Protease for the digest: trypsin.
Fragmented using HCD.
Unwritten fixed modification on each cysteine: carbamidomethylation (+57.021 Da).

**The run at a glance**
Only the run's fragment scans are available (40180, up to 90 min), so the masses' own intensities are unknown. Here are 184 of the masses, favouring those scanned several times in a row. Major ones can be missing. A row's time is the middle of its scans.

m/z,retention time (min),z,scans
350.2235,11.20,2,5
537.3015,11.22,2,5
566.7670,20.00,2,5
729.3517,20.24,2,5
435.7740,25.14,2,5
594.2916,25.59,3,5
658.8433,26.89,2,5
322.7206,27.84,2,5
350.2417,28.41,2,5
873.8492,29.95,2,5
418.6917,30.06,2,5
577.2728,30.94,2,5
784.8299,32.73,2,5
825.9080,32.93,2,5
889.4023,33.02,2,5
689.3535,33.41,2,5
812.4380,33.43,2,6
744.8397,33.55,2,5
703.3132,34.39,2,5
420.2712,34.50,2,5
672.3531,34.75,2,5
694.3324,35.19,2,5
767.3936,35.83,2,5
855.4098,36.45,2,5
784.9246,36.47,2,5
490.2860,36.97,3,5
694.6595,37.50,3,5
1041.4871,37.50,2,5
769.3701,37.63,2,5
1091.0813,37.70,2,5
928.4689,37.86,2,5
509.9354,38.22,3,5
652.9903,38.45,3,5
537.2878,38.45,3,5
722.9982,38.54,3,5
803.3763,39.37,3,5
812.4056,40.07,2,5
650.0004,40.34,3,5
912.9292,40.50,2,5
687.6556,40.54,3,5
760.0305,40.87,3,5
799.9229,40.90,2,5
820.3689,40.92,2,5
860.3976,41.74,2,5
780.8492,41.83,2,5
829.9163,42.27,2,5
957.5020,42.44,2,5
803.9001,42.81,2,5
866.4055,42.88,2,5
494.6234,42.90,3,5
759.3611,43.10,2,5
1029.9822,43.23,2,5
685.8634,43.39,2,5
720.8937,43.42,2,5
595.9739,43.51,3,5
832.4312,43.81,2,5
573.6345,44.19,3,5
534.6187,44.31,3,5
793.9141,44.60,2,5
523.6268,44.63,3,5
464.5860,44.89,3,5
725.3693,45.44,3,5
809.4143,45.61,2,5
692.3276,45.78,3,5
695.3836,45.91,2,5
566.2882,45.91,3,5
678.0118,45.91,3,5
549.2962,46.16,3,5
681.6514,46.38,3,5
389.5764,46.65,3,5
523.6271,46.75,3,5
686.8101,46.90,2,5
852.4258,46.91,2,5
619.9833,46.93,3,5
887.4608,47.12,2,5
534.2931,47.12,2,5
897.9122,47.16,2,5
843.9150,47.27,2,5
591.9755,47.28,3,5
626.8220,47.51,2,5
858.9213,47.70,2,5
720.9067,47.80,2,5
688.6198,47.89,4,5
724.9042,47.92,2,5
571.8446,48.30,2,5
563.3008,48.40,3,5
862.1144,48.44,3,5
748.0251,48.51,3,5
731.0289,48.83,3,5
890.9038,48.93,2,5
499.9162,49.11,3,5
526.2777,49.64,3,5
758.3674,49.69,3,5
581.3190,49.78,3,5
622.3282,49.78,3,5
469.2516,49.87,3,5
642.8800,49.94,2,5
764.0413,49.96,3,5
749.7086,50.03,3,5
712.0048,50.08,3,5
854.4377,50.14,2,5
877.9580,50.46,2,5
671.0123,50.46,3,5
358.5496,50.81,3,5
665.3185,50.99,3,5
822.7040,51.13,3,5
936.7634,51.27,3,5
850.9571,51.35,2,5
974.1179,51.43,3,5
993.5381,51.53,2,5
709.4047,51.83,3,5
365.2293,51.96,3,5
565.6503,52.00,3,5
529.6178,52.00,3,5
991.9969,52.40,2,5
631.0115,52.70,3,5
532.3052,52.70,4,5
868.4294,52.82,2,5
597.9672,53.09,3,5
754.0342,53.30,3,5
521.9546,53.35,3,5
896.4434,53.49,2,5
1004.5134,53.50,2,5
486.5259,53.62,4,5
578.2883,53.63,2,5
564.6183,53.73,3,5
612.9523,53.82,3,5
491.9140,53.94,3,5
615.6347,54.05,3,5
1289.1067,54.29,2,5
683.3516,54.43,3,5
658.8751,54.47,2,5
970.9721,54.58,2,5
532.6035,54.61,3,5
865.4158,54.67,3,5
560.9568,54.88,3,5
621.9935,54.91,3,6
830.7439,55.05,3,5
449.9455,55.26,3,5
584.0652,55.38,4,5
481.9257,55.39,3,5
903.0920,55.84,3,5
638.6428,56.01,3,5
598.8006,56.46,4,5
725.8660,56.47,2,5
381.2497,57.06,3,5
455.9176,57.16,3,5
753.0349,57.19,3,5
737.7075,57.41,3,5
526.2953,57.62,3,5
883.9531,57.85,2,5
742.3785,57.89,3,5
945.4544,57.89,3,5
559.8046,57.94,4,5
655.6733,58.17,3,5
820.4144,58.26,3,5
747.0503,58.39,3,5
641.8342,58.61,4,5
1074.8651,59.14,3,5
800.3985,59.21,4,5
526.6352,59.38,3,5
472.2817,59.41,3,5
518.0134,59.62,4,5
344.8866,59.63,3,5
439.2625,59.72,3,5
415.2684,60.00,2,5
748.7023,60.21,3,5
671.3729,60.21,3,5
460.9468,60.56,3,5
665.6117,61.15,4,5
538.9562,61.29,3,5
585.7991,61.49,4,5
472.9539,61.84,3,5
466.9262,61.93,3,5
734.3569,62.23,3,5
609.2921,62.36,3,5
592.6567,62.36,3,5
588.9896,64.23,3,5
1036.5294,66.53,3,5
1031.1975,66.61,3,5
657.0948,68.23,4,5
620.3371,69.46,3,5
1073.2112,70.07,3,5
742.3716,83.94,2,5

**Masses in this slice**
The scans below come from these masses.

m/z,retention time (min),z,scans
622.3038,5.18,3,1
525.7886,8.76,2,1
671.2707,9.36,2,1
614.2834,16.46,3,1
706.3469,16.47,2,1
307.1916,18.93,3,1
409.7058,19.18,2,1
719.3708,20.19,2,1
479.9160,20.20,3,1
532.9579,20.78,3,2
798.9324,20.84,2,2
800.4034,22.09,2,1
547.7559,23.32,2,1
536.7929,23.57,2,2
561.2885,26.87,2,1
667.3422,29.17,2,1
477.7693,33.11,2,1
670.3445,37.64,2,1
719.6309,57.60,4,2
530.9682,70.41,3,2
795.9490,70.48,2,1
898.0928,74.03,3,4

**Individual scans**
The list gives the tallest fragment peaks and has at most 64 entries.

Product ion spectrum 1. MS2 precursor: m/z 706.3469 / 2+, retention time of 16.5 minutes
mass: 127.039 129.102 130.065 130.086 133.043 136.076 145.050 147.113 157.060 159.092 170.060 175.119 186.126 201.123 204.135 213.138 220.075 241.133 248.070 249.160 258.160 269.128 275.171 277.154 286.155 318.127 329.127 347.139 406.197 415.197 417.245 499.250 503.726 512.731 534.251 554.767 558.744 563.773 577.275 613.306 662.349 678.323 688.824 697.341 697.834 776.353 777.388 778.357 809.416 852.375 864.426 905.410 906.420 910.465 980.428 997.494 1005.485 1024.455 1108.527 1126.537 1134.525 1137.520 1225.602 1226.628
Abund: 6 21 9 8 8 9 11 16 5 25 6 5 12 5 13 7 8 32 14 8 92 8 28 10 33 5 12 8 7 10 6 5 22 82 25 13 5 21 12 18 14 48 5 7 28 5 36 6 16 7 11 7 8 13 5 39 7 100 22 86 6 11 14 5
Peak identities: 258.160 [a2]; 1126.537 [y11]; 997.494 [y10]; 286.155 [b2]; 697.834 [precursor-NH3++]; 275.171 [y3]; 159.092 [imm W]; 534.251 [y6]; 1108.527 [y11-H2O]; 563.773 [y11++]; 129.102 [y1-H2O]; 613.306 [y12++]; 809.416 [y8]; 147.113 [y1]; 1225.602 [y12]; 662.349 [y7]; 204.135 [y2]; 910.465 [y9]; 554.767 [y11-H2O++]; 1137.520 [b10]; 415.197 [b3]; 130.086 [y1-NH3]; 697.341 [precursor-H2O++]; 499.250 [y10++]; 318.127 [internal EST]
Possible sequences:
1. WVESTFKGSDAGK, secure

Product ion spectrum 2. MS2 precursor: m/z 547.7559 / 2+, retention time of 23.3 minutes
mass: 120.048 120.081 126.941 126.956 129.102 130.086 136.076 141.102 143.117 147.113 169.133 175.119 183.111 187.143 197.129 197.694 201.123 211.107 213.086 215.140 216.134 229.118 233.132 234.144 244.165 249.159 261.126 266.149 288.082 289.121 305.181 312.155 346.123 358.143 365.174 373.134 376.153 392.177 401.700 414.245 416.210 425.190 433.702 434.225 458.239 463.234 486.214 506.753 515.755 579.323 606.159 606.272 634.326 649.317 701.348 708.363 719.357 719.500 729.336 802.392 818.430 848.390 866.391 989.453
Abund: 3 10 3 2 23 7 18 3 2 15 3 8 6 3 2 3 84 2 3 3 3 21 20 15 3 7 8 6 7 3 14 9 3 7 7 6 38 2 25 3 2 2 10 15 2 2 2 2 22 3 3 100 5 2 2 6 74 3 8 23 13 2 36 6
Peak identities: 606.272 [y6]; 201.123 [a2]; 719.357 [y7]; 376.153 [b3]; 866.391 [y8]; 401.700 [y8-CH4SO++]; 802.392 [y8-CH4SO]; 129.102 [y1-H2O]; 515.755 [precursor-CH4SO++]; 229.118 [b2]; 233.132 [internal LM[Oxidation]-CO]; 434.225 [y4]; 234.144 [y2]; 147.113 [y1]; 305.181 [y3]; 433.702 [y8++]; 312.155 [b3-CH4SO]; 261.126 [internal LM[Oxidation]]; 358.143 [b3-H2O]; 130.086 [y1-NH3]; 373.134 [internal GDEA]; 216.134 [y2-H2O]; 416.210 [y4-H2O]; 701.348 [y7-H2O]; 211.107 [b2-H2O]; 425.190 [y8-NH3++]
Possible sequences:
1. DLM[Oxidation]IGDEASK, secure

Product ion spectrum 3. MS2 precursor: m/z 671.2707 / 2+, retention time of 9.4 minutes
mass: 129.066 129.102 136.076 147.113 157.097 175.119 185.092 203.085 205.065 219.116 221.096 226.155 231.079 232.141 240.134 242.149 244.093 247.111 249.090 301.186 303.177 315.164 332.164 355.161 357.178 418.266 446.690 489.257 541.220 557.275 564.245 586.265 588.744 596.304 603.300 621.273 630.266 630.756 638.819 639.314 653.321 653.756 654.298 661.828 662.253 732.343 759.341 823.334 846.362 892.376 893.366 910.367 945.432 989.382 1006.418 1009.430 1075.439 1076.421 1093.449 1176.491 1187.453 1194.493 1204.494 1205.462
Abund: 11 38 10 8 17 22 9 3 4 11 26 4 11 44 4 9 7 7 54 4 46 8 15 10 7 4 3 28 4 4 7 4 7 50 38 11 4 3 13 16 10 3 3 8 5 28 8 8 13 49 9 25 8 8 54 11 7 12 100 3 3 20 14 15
Peak identities: 1093.449 [y9]; 1006.418 [y8]; 249.090 [b2]; 892.376 [y7]; 303.177 [y3]; 232.141 [y2]; 603.300 [y5]; 489.257 [y4]; 732.343 [y6]; 221.096 [a2]; 175.119 [y1]; 1194.493 [y10]; 1076.421 [y9-NH3]; 129.066 [internal AG]; 231.079 [b2-H2O]; 185.092 [b2-CH4SO]; 989.382 [y8-NH3]; 1075.439 [y9-H2O]; 588.744 [y10-H2O++]; 244.093 [internal EN]; 446.690 [y7++]; 1176.491 [y10-H2O]
Possible sequences:
1. M[Oxidation]TSNCENWAGR, secure

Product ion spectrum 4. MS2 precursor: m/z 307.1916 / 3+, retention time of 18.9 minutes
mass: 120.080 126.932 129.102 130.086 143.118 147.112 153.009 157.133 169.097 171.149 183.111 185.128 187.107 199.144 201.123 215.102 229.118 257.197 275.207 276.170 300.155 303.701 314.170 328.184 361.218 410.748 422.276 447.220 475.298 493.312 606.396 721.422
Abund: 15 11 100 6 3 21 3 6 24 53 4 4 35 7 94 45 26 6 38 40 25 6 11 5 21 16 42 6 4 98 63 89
Peak identities: 129.102 [y1-H2O]; 493.312 [y4]; 201.123 [internal DL-CO]; 721.422 [y6]; 606.396 [y5]; 171.149 [a2]; 215.102 [internal VD]; 422.276 [y3]; 276.170 [internal FK]; 275.207 [y2]; 187.107 [internal VD-CO]; 229.118 [internal DL]; 300.155 [internal DLA]; 361.218 [y6++]; 147.112 [y1]; 410.748 [y7++]; 120.080 [imm F]; 314.170 [b3]; 199.144 [b2]; 303.701 [y5++]; 130.086 [y1-NH3]; 257.197 [y2-H2O]; 157.133 [internal LA-CO]; 447.220 [internal DLAF]; 328.184 [internal VDL]; 185.128 [internal LA]; 475.298 [y4-H2O]
Possible sequences:
1. VVDLAFKK, secure

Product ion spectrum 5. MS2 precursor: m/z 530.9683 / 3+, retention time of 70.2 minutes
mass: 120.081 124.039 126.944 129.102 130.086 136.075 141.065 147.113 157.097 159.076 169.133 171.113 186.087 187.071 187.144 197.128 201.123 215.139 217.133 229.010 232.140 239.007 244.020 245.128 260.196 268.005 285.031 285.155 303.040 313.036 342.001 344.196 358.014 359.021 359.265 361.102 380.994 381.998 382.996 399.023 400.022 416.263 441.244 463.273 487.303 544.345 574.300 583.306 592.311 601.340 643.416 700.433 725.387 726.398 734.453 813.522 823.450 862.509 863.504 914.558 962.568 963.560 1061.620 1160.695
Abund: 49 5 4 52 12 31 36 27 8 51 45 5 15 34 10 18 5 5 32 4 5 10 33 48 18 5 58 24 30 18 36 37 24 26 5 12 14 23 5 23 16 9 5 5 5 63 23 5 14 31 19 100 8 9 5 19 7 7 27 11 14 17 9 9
Peak identities: 700.433 [y7]; 544.345 [y5]; 129.102 [y1-H2O]; 159.076 [a2]; 120.081 [imm F]; 344.196 [internal PFV]; 187.071 [b2]; 147.113 [y1]; 285.155 [internal VGQ]; 813.522 [y8]; 643.416 [y6]; 260.196 [y2]; 592.311 [internal PFVFT]; 130.086 [y1-NH3]; 914.558 [y9]; 1061.620 [y10]; 1160.695 [y11]; 359.265 [y3]
Possible sequences:
1. GEPFVFTLGVGQVIK, secure

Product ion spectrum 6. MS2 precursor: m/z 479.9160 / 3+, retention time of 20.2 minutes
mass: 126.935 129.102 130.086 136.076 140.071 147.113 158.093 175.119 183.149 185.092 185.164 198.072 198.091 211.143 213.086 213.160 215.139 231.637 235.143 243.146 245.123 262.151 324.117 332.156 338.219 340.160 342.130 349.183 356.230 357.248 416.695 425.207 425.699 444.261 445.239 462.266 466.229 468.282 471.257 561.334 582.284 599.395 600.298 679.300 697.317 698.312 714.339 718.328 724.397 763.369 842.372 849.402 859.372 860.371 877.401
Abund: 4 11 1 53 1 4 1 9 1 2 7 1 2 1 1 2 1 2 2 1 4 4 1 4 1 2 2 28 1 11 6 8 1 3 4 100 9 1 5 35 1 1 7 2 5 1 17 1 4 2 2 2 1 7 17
Peak identities: 462.266 [y4]; 136.076 [imm Y]; 561.334 [y5]; 349.183 [y3]; 714.339 [b7]; 877.401 [b8]; 175.119 [y1]; 860.371 [b8-NH3]; 185.164 [internal VL-CO]; 600.298 [b6]; 697.317 [b7-NH3]; 471.257 [b5]; 262.151 [y2]; 332.156 [y3-NH3]; 724.397 [y6]; 445.239 [y4-NH3]; 245.123 [y2-NH3]; 444.261 [y4-H2O]; 213.160 [internal VL]; 231.637 [y4++]; 158.093 [y1-NH3]; 582.284 [b6-H2O]; 338.219 [b4-H2O]; 356.230 [b4]; 243.146 [b3]
Possible sequences:
1. GGKLDENYVLSSR, secure

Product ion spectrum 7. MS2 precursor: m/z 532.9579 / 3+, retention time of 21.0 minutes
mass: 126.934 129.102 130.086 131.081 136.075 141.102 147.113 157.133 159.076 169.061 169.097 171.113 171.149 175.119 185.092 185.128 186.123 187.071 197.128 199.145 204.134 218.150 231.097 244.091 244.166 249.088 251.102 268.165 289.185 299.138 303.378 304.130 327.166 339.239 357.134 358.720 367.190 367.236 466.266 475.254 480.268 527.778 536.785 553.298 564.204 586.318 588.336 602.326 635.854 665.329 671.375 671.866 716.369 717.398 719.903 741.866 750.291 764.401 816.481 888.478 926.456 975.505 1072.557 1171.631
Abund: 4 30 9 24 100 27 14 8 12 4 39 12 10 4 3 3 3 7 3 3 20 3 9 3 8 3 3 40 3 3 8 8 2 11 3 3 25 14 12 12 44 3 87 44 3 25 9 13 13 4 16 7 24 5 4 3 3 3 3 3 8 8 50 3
Peak identities: 536.785 [y11++]; 1072.557 [y11]; 480.268 [y15+++]; 553.298 [b12-NH3++]; 268.165 [internal PAV]; 129.102 [y1-H2O]; 586.318 [y12++]; 131.081 [a2]; 671.375 [y14++]; 367.236 [internal PAVV]; 147.113 [y1]; 635.854 [y13++]; 159.076 [b2]; 475.254 [y5]; 130.086 [y1-NH3]; 588.336 [y6]; 975.505 [y10]; 719.903 [y15++]; 218.150 [y2]; 888.478 [y9]; 358.720 [y7++]; 1171.631 [y12]; 289.185 [y3]; 527.778 [y11-H2O++]; 327.166 [b4]
Possible sequences:
1. SAPAVVPSGDKIGEAAK, secure

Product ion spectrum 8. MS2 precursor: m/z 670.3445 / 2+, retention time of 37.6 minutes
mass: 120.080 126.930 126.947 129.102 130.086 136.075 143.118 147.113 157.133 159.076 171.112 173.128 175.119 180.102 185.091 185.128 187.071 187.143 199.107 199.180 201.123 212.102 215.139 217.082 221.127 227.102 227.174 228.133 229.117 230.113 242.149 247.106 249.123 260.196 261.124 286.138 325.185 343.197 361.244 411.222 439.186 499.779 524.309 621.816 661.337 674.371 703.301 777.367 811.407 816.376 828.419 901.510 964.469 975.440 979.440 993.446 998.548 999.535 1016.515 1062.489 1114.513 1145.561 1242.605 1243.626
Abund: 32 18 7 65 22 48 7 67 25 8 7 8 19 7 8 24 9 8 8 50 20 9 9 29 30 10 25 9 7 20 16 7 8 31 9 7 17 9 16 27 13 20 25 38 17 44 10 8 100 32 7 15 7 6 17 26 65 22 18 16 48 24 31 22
Peak identities: 147.113 [y1]; 129.102 [y1-H2O]; 136.075 [imm Y]; 621.816 [y10++]; 816.376 [b7]; 260.196 [y2]; 1242.605 [y10]; 524.309 [y4]; 1145.561 [y9]; 130.086 [y1-NH3]; 1016.515 [y8]; 661.337 [precursor-H2O++]; 979.440 [b8]; 1062.489 [b9-H2O]; 361.244 [y3]; 901.510 [y7]; 439.186 [b4]; 703.301 [b6]
Possible sequences:
1. PPEDTYLYTLK, secure

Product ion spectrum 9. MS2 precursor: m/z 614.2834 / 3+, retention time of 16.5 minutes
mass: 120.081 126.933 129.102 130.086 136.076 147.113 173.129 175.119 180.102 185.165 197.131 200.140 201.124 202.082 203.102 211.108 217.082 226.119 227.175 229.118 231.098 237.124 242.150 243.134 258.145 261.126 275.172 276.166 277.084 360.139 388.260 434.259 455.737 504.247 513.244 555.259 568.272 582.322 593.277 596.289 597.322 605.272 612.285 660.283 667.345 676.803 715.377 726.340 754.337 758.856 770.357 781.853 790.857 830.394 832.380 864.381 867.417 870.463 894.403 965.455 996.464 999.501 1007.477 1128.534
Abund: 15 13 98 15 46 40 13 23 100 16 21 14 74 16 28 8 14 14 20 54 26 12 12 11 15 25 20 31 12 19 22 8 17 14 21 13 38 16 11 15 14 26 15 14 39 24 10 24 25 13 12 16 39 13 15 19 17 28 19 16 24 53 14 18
Peak identities: 129.102 [y1-H2O]; 147.113 [y1]; 790.857 [y13++]; 261.126 [b2]; 726.340 [y12++]; 676.803 [y11++]; 197.131 [b2-CH4SO]; 275.172 [y2]; 894.403 [y7]; 864.381 [y14++]; 781.853 [y13-H2O++]; 130.086 [y1-NH3]; 612.285 [y10++]; 832.380 [y14-CH4SO++]; 258.145 [y2-NH3]; 504.247 [y8++]; 1007.477 [y8]; 758.856 [y13-CH4SO++]; 770.357 [b7-CH4SO]; 715.377 [y6-CH4SO]
Possible sequences:
1. LM[Oxidation]EVESELDDM[Oxidation]KNQK, secure

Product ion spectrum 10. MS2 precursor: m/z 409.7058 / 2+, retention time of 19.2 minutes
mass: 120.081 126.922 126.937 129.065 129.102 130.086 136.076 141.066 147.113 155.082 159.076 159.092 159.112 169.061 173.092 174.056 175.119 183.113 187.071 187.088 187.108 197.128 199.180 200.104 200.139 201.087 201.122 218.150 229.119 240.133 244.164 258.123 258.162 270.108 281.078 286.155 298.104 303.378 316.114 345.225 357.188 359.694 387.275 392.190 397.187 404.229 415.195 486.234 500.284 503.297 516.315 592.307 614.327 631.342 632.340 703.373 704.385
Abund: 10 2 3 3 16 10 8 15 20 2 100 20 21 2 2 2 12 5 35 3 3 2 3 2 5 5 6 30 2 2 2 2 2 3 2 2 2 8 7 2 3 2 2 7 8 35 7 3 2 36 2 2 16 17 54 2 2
Peak identities: 159.076 [a2]; 632.340 [y5]; 503.297 [y4]; 187.071 [b2]; 404.229 [y3]; 218.150 [y2]; 159.092 [imm W]; 147.113 [y1]; 129.102 [y1-H2O]; 614.327 [y5-H2O]; 130.086 [y1-NH3]; 397.187 [internal EVW-H2O]; 316.114 [b3]; 415.195 [internal EVW]; 201.122 [y2-NH3]; 200.139 [y2-H2O]; 201.087 [internal AE]; 486.234 [internal AEVW]; 703.373 [y6]; 169.061 [b2-H2O]; 229.119 [internal EV]; 173.092 [internal AE-CO]; 258.123 [internal WA]; 298.104 [b3-H2O]; 286.155 [internal VW]; 258.162 [internal VW-CO]
Possible sequences:
1. DAEVWAK, probable

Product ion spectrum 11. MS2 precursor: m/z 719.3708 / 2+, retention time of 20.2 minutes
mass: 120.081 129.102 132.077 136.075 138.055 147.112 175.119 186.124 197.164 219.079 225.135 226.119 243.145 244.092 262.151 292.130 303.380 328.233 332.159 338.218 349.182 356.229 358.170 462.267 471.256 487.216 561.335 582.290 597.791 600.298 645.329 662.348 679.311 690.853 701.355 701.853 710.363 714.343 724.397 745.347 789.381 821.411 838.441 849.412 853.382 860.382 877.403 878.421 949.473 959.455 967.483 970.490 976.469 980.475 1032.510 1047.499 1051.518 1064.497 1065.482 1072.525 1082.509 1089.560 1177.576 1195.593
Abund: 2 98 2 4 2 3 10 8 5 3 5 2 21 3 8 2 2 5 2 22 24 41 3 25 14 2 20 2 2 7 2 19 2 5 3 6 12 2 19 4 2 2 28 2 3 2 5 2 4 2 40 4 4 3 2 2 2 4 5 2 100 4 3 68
The same neutral mass as scan 6, in a different charge state and at about the same time. Shared peaks include that scan's b7, b8, y1, y2, y3, y4, y5 and y6.
Peak identities: 1082.509 [y9]; 1195.593 [y10]; 356.229 [b4]; 967.483 [y8]; 838.441 [y7]; 462.267 [y4]; 349.182 [y3]; 338.218 [b4-H2O]; 243.145 [b3]; 561.335 [y5]; 724.397 [y6]; 662.348 [y11++]; 471.256 [b5]; 710.363 [precursor-H2O++]; 175.119 [y1]; 186.124 [internal GK]; 262.151 [y2]; 600.298 [b6]; 328.233 [a4]; 877.403 [b8]; 1065.482 [y9-NH3]; 225.135 [b3-H2O]; 690.853 [y12++]; 949.473 [y8-H2O]; 976.469 [b9]; 1064.497 [y9-H2O]; 136.075 [imm Y]; 1089.560 [b10]; 1177.576 [y10-H2O]; 244.092 [internal EN]; 714.343 [b7]; 582.290 [b6-H2O]; 226.119 [b3-NH3]; 821.411 [y7-NH3]; 1072.525 [b10-NH3]; 849.412 [a8]; 332.159 [y3-NH3]; 860.382 [b8-NH3]
Possible sequences:
1. GGKLDENYVLSSR, secure

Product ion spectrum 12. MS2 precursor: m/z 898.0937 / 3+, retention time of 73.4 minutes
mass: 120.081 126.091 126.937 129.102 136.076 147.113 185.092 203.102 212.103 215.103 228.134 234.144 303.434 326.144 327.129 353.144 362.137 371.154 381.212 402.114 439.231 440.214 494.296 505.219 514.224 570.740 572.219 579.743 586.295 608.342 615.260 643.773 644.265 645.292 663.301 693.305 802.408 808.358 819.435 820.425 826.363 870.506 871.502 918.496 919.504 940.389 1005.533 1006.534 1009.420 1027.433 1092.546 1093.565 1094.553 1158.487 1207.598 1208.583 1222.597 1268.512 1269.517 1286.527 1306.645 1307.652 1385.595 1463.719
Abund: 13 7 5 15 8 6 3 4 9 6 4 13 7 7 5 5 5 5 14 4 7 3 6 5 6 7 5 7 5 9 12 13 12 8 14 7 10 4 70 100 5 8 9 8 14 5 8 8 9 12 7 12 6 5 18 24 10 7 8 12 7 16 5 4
Peak identities: no ion series assigned
Possible sequences: unidentified
A peptide near this m/z would explain some peaks: TTVM[Oxidation]DVYNSMAGVVDSSVPNNLFSK/3 at m/z 897.76, with 147.113 [y1]; 203.102 [b2]; 234.144 [y2]; 381.212 [y3]; 494.296 [y4]; 608.342 [y5]; 663.301 [b6]; 819.435 [y7]; 826.363 [b7]; 1005.533 [y9]; 1027.433 [b9]; 1158.487 [b10]; 1207.598 [y11]

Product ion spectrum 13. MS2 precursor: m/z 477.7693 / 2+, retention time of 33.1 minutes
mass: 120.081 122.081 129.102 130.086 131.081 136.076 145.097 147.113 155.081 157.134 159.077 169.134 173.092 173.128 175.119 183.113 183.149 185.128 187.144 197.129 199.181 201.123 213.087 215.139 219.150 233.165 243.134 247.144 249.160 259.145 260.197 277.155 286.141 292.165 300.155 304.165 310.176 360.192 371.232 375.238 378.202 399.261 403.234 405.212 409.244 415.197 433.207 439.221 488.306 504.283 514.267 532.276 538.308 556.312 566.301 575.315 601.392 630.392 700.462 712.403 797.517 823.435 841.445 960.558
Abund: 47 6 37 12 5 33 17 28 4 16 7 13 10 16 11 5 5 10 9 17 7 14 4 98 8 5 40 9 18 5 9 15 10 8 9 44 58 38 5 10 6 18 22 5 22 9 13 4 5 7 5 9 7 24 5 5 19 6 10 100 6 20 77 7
Peak identities: 712.403 [y6]; 215.139 [a2]; 841.445 [y7]; 310.176 [y2]; 120.081 [imm F]; 304.165 [internal GVF]; 243.134 [b2]; 129.102 [y1-H2O]; 136.076 [imm Y]; 147.113 [y1]; 556.312 [y4]; 409.244 [y3]; 403.234 [internal GVFV]; 823.435 [y7-H2O]; 433.207 [internal EGVF]; 130.086 [y1-NH3]; 286.141 [internal EGV]; 247.144 [internal VF]; 300.155 [b3]; 292.165 [y2-H2O]; 219.150 [internal VF-CO]
Possible sequences:
1. IEGVFVYK, secure

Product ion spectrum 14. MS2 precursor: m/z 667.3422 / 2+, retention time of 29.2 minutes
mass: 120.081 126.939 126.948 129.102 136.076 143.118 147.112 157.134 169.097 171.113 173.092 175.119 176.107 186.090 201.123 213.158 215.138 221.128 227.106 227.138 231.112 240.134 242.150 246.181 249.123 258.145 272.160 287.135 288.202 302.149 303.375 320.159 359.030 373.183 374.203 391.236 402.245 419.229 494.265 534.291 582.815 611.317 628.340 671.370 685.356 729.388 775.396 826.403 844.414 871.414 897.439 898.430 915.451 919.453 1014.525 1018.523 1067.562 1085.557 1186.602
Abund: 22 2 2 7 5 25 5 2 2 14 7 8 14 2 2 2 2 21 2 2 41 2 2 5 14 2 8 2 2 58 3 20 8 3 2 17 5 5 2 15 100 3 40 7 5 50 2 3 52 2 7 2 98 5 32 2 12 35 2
Peak identities: 915.451 [y8]; 302.149 [b3-H2O]; 844.414 [y7]; 729.388 [y6]; 231.112 [b2-H2O]; 628.340 [y5]; 1085.557 [y10]; 1014.525 [y9]; 143.118 [internal AV-CO]; 120.081 [imm F]; 221.128 [a2]; 320.159 [b3]; 391.236 [a4]; 249.123 [b2]; 171.113 [internal AV]; 175.119 [y1]; 272.160 [internal TAV]; 173.092 [internal TA]; 897.439 [y8-H2O]; 402.245 [y3]; 419.229 [b4]; 826.403 [y7-H2O]; 611.317 [y5-NH3]; 1186.602 [y11]; 898.430 [y8-NH3]; 242.150 [internal AVA]; 288.202 [y2]
Possible sequences:
1. FTAVADTPENLR, secure

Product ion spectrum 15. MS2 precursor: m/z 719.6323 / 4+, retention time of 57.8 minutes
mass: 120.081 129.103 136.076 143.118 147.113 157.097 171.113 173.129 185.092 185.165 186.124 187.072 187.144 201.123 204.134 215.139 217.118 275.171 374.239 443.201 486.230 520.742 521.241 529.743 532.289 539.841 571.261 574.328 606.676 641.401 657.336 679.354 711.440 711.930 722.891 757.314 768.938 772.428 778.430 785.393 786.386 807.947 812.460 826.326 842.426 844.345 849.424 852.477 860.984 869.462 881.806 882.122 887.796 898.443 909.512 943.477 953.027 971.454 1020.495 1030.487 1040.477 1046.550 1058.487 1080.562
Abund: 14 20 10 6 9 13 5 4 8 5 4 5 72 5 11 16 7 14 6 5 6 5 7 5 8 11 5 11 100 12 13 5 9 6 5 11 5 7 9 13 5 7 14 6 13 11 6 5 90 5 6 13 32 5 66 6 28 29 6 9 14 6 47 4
Peak identities: 606.676 [y18+++]; 860.984 [y17++]; 187.144 [a2]; 909.512 [y18++]; 1058.487 [b10]; 887.796 [y26+++]; 971.454 [b9]; 953.027 [y19++]; 129.103 [y1-H2O]; 215.139 [b2]; 1040.477 [b10-H2O]; 275.171 [y3]; 812.460 [y16++]; 157.097 [internal SP-CO]; 842.426 [b8]; 657.336 [b6]; 785.393 [b7]; 641.401 [y7]; 204.134 [y2]; 574.328 [y17+++]; 539.841 [y11++]; 711.440 [y14++]; 147.113 [y1]; 1030.487 [a10]; 185.092 [internal SP]; 521.241 [b10-NH3++]; 374.239 [y4]; 486.230 [b9++]; 143.118 [internal IG-CO]; 529.743 [b10++]; 443.201 [internal GRND]; 187.072 [internal GE]; 768.938 [y15++]; 520.742 [b10-H2O++]; 171.113 [internal IG]; 852.477 [y17-NH3++]; 186.124 [y2-H2O]
Possible sequences:
1. TIGRNDQGESPPSDITEARPIPGIVAGK, probable

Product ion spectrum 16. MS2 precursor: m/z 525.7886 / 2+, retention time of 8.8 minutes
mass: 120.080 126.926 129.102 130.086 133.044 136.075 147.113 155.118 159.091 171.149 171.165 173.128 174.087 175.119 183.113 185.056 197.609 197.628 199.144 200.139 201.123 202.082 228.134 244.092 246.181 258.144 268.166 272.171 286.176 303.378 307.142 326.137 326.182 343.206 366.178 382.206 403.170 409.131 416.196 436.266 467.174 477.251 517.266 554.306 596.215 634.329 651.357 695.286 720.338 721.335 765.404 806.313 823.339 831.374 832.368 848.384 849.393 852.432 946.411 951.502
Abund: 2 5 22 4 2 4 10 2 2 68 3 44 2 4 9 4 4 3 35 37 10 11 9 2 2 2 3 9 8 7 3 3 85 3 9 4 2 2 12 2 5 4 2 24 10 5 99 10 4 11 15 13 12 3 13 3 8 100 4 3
Peak identities: 852.432 [y8]; 651.357 [y6]; 326.182 [y6++]; 171.149 [a2]; 199.144 [b2]; 554.306 [y5]; 765.404 [y7]; 202.082 [internal SN]; 272.171 [y2]; 286.176 [b3]; 634.329 [y6-NH3]; 382.206 [b4-H2O]; 175.119 [y1]; 268.166 [b3-H2O]; 343.206 [y3]; 951.502 [y9]; 174.087 [internal SN-CO]
Possible sequences:
1. VVSNPPNAPR, secure

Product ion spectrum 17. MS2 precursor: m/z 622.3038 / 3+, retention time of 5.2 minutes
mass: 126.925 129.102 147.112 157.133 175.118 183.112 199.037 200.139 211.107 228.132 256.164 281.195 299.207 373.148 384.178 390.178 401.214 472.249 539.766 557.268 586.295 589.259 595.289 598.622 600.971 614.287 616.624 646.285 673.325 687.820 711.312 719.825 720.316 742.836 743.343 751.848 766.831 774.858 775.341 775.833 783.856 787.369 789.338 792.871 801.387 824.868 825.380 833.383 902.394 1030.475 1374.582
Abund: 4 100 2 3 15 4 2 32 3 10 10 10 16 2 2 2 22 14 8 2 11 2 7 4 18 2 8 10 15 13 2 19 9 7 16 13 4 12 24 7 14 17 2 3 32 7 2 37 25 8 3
Peak identities: 833.383 [y14++]; 801.387 [y14-CH4SO++]; 200.139 [b2]; 902.394 [y8]; 775.341 [y13-NH3++]; 401.214 [y3]; 719.825 [y12++]; 600.971 [precursor-CH4SO+++]; 787.369 [y7]; 299.207 [b3]; 673.325 [y6]; 175.118 [y1]; 472.249 [y4]; 783.856 [y13++]; 751.848 [y13-CH4SO++]; 687.820 [y12-CH4SO++]; 774.858 [y13-H2O++]; 586.295 [y5]; 646.285 [y11++]; 281.195 [b3-H2O]; 228.132 [internal VQ]; 616.624 [precursor-NH3+++]; 1030.475 [y9]; 539.766 [b9++]; 824.868 [y14-NH3++]; 598.622 [y15+++]; 183.112 [b2-NH3]; 614.287 [y11-CH4SO++]; 390.178 [internal QFN]; 711.312 [y12-NH3++]; 557.268 [y10-CH4SO++]; 589.259 [y10++]
Possible sequences:
1. AKVQFNM[Oxidation]KDNSNAPER, secure

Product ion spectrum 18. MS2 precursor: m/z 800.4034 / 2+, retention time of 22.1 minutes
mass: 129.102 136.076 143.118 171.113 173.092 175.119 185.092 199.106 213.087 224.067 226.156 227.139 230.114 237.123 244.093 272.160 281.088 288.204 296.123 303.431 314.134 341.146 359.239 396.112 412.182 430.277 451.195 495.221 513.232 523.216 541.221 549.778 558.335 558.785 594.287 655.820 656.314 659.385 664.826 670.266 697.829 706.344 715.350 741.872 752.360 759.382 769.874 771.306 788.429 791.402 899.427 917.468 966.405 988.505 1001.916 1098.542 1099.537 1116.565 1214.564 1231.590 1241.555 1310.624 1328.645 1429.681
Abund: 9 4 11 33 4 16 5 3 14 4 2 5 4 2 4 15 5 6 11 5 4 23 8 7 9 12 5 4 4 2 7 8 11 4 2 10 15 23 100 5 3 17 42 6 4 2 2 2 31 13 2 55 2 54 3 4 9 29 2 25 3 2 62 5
Peak identities: 664.826 [y12++]; 1328.645 [y12]; 917.468 [y8]; 988.505 [y9]; 715.350 [y13++]; 171.113 [b2]; 788.429 [y7]; 1116.565 [y10]; 1231.590 [y11]; 659.385 [y6]; 341.146 [internal PDQ]; 706.344 [y13-H2O++]; 175.119 [y1]; 656.314 [y12-NH3++]; 272.160 [b3]; 213.087 [internal PD]; 791.402 [precursor-H2O++]; 430.277 [y4]; 143.118 [a2]; 558.335 [y5]; 296.123 [internal TPD-H2O]; 655.820 [y12-H2O++]; 412.182 [internal PDQA]; 1099.537 [y10-NH3]; 359.239 [y3]; 549.778 [y10-H2O++]; 288.204 [y2]; 1429.681 [y13]; 670.266 [internal PDQAEE]; 185.092 [internal PD-CO]; 173.092 [internal AT]; 558.785 [y10++]; 314.134 [internal TPD]; 244.093 [internal DQ]; 230.114 [internal TQ]; 1241.555 [b12]; 199.106 [internal TP]; 594.287 [b6-H2O]; 1214.564 [y11-NH3]; 1310.624 [y12-H2O]
Possible sequences:
1. VATPDQAEETQAAIR, secure

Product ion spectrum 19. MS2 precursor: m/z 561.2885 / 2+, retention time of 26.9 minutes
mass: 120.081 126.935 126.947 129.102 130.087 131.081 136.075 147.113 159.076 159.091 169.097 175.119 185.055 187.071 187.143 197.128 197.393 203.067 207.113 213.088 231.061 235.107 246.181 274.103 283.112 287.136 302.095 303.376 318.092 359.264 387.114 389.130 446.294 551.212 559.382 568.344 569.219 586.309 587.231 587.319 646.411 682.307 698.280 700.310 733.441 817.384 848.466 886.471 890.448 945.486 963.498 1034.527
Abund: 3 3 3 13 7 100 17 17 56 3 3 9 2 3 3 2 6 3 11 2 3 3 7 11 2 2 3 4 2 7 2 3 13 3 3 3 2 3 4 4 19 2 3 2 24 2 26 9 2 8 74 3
Peak identities: 131.081 [a2]; 963.498 [y9]; 159.076 [b2]; 848.466 [y8]; 733.441 [y7]; 646.411 [y6]; 147.113 [y1]; 129.102 [y1-H2O]; 446.294 [y4]; 274.103 [b3]; 945.486 [y9-H2O]; 130.087 [y1-NH3]; 359.264 [y3]; 246.181 [y2]; 559.382 [y5]; 203.067 [internal DS]; 389.130 [b4]; 231.061 [internal DD]; 187.071 [internal AD]; 1034.527 [y10]; 302.095 [internal ADD]; 185.055 [internal DS-H2O]; 318.092 [internal DDS]
Possible sequences:
1. SADDSSLSLVK, secure

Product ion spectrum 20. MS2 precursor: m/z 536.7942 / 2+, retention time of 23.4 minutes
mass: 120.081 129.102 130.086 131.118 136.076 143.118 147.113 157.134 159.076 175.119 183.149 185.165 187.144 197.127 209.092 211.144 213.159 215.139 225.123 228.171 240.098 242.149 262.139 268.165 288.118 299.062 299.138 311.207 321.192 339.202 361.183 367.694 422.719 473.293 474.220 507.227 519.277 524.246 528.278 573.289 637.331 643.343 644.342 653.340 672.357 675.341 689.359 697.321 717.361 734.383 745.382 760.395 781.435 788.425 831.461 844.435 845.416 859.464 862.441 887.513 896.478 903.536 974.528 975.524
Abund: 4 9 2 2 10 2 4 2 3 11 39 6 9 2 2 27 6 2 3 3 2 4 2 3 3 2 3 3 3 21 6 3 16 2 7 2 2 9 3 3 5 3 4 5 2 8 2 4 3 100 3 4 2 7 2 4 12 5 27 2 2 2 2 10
Peak identities: 734.383 [y6]; 183.149 [a2]; 211.144 [b2]; 862.441 [y7]; 339.202 [b3]; 422.719 [y7-H2O++]; 845.416 [y7-NH3]; 175.119 [y1]; 975.524 [y8]; 136.076 [imm Y]; 524.246 [y4]; 361.183 [y3]; 637.331 [y5]; 242.149 [internal LQ]; 844.435 [y7-H2O]; 311.207 [a3]; 717.361 [y6-NH3]; 367.694 [y6++]; 528.278 [precursor-NH3++]; 321.192 [b3-H2O]
Possible sequences:
1. PLQPIYGER, secure

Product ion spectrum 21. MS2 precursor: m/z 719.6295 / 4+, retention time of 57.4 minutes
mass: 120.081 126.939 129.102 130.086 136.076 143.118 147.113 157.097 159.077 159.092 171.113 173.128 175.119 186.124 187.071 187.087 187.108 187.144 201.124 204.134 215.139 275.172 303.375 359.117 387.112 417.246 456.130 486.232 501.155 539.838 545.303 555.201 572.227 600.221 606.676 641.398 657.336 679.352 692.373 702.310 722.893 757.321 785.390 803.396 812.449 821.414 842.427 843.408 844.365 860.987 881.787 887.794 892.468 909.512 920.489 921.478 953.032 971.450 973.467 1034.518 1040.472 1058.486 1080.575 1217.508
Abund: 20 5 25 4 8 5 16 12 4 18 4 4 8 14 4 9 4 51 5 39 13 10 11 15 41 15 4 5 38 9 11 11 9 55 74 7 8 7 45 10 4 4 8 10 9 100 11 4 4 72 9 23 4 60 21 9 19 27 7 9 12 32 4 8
Same precursor as scan 15 and at about the same time. The peaks in common include scan 15's y7, y11++, y16++, y17++, y18++, y18+++, y19++ and y26+++.
Peak identities: 606.676 [y18+++]; 860.987 [y17++]; 909.512 [y18++]; 187.144 [a2]; 204.134 [y2]; 1058.486 [b10]; 971.450 [b9]; 129.102 [y1-H2O]; 887.794 [y26+++]; 953.032 [y19++]; 147.113 [y1]; 186.124 [y2-H2O]; 215.139 [b2]; 1040.472 [b10-H2O]; 275.172 [y3]; 812.449 [y16++]; 539.838 [y11++]; 785.390 [b7]; 657.336 [b6]; 641.398 [y7]; 143.118 [internal IG-CO]; 486.232 [b9++]; 187.108 [y2-NH3]; 187.071 [internal GE]; 159.077 [internal GE-CO]; 171.113 [internal IG]; 130.086 [y1-NH3]
Possible sequences:
1. TIGRNDQGESPPSDITEARPIPGIVAGK, probable

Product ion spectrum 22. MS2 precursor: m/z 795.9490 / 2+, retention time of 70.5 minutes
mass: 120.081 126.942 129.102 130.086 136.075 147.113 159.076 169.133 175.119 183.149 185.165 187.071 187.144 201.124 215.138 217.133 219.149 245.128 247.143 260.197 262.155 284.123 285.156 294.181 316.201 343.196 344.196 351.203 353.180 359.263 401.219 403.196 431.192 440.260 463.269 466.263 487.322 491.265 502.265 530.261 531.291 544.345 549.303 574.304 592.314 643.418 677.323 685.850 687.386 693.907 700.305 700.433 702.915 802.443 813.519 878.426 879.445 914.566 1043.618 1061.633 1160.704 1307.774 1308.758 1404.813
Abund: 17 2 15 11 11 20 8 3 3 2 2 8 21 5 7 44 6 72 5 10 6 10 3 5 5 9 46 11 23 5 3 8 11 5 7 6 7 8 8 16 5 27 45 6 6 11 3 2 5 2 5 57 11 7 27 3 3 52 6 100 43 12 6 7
Same neutral mass as scan 5, at another charge and at about the same time. Shared peaks include that scan's y3, y5, y6, y7, y8, y9, y10 and y11.
Peak identities: 1061.633 [y10]; 245.128 [internal PF]; 700.433 [y7]; 914.566 [y9]; 344.196 [internal PFV]; 217.133 [internal PF-CO]; 1160.704 [y11]; 813.519 [y8]; 544.345 [y5]; 187.144 [internal TL-CO]; 147.113 [y1]; 120.081 [imm F]; 530.261 [b5]; 129.102 [y1-H2O]; 1307.774 [y12]; 431.192 [b4]; 643.418 [y6]; 702.915 [y13++]; 130.086 [y1-NH3]; 260.197 [y2]; 284.123 [b3]; 159.076 [a2]; 491.265 [internal PFVF]; 403.196 [a4]; 502.265 [a5]; 187.071 [b2]; 215.138 [internal TL]; 1404.813 [y13]; 487.322 [y4]; 1043.618 [y10-H2O]; 219.149 [internal FV-CO]; 592.314 [internal PFVFT]; 247.143 [internal FV]; 359.263 [y3]; 285.156 [internal VGQ]; 677.323 [b6]; 693.907 [y13-H2O++]
Possible sequences:
1. GEPFVFTLGVGQVIK, secure

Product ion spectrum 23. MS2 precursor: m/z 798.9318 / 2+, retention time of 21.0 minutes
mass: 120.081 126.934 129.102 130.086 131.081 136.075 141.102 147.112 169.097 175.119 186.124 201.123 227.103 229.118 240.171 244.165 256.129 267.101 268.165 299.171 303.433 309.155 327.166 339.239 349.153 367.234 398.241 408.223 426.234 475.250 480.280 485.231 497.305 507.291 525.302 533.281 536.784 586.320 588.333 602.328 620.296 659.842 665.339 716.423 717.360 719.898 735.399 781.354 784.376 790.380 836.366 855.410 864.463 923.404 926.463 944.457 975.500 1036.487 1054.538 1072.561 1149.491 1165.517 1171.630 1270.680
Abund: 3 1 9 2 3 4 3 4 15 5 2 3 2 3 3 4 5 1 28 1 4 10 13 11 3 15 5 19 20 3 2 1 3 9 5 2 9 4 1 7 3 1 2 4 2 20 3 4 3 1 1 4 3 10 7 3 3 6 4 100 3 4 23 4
Same neutral mass as scan 7, in a different charge state and at about the same time. The peaks in common include that scan's y5, y6, y10, y11, y11++, y12, y12++ and y15++.
Peak identities: 1072.561 [y11]; 268.165 [internal PAV]; 1171.630 [y12]; 426.234 [b5]; 719.898 [y15++]; 408.223 [b5-H2O]; 169.097 [internal AP]; 367.234 [internal PAVV]; 327.166 [b4]; 309.155 [b4-H2O]; 129.102 [y1-H2O]; 507.291 [b6-H2O]; 536.784 [y11++]; 525.302 [b6]; 398.241 [a5]; 256.129 [b3]; 716.423 [y7]; 147.112 [y1]; 586.320 [y12++]; 475.250 [y5]; 975.500 [y10]; 141.102 [internal AP-CO]; 201.123 [y2-NH3]; 497.305 [a6]; 131.081 [a2]; 717.360 [b16-NH3++]; 130.086 [y1-NH3]; 299.171 [a4]; 485.231 [internal PSGDK]; 588.333 [y6]
Possible sequences:
1. SAPAVVPSGDKIGEAAK, secure

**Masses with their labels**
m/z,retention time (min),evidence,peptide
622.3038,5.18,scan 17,AKVQFNM[Oxidation]KDNSNAPER
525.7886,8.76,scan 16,VVSNPPNAPR
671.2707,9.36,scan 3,M[Oxidation]TSNCENWAGR
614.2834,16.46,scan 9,LM[Oxidation]EVESELDDM[Oxidation]KNQK
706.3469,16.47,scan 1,WVESTFKGSDAGK
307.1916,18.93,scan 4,VVDLAFKK
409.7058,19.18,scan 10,DAEVWAK
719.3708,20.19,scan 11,GGKLDENYVLSSR
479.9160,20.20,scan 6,GGKLDENYVLSSR
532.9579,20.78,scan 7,SAPAVVPSGDKIGEAAK
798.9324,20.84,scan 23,SAPAVVPSGDKIGEAAK
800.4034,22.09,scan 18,VATPDQAEETQAAIR
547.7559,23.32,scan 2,DLM[Oxidation]IGDEASK
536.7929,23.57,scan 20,PLQPIYGER
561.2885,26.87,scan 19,SADDSSLSLVK
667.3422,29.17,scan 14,FTAVADTPENLR
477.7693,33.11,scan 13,IEGVFVYK
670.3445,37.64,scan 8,PPEDTYLYTLK
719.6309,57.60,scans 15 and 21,TIGRNDQGESPPSDITEARPIPGIVAGK
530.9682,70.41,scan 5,GEPFVFTLGVGQVIK
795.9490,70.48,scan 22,GEPFVFTLGVGQVIK
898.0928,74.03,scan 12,no label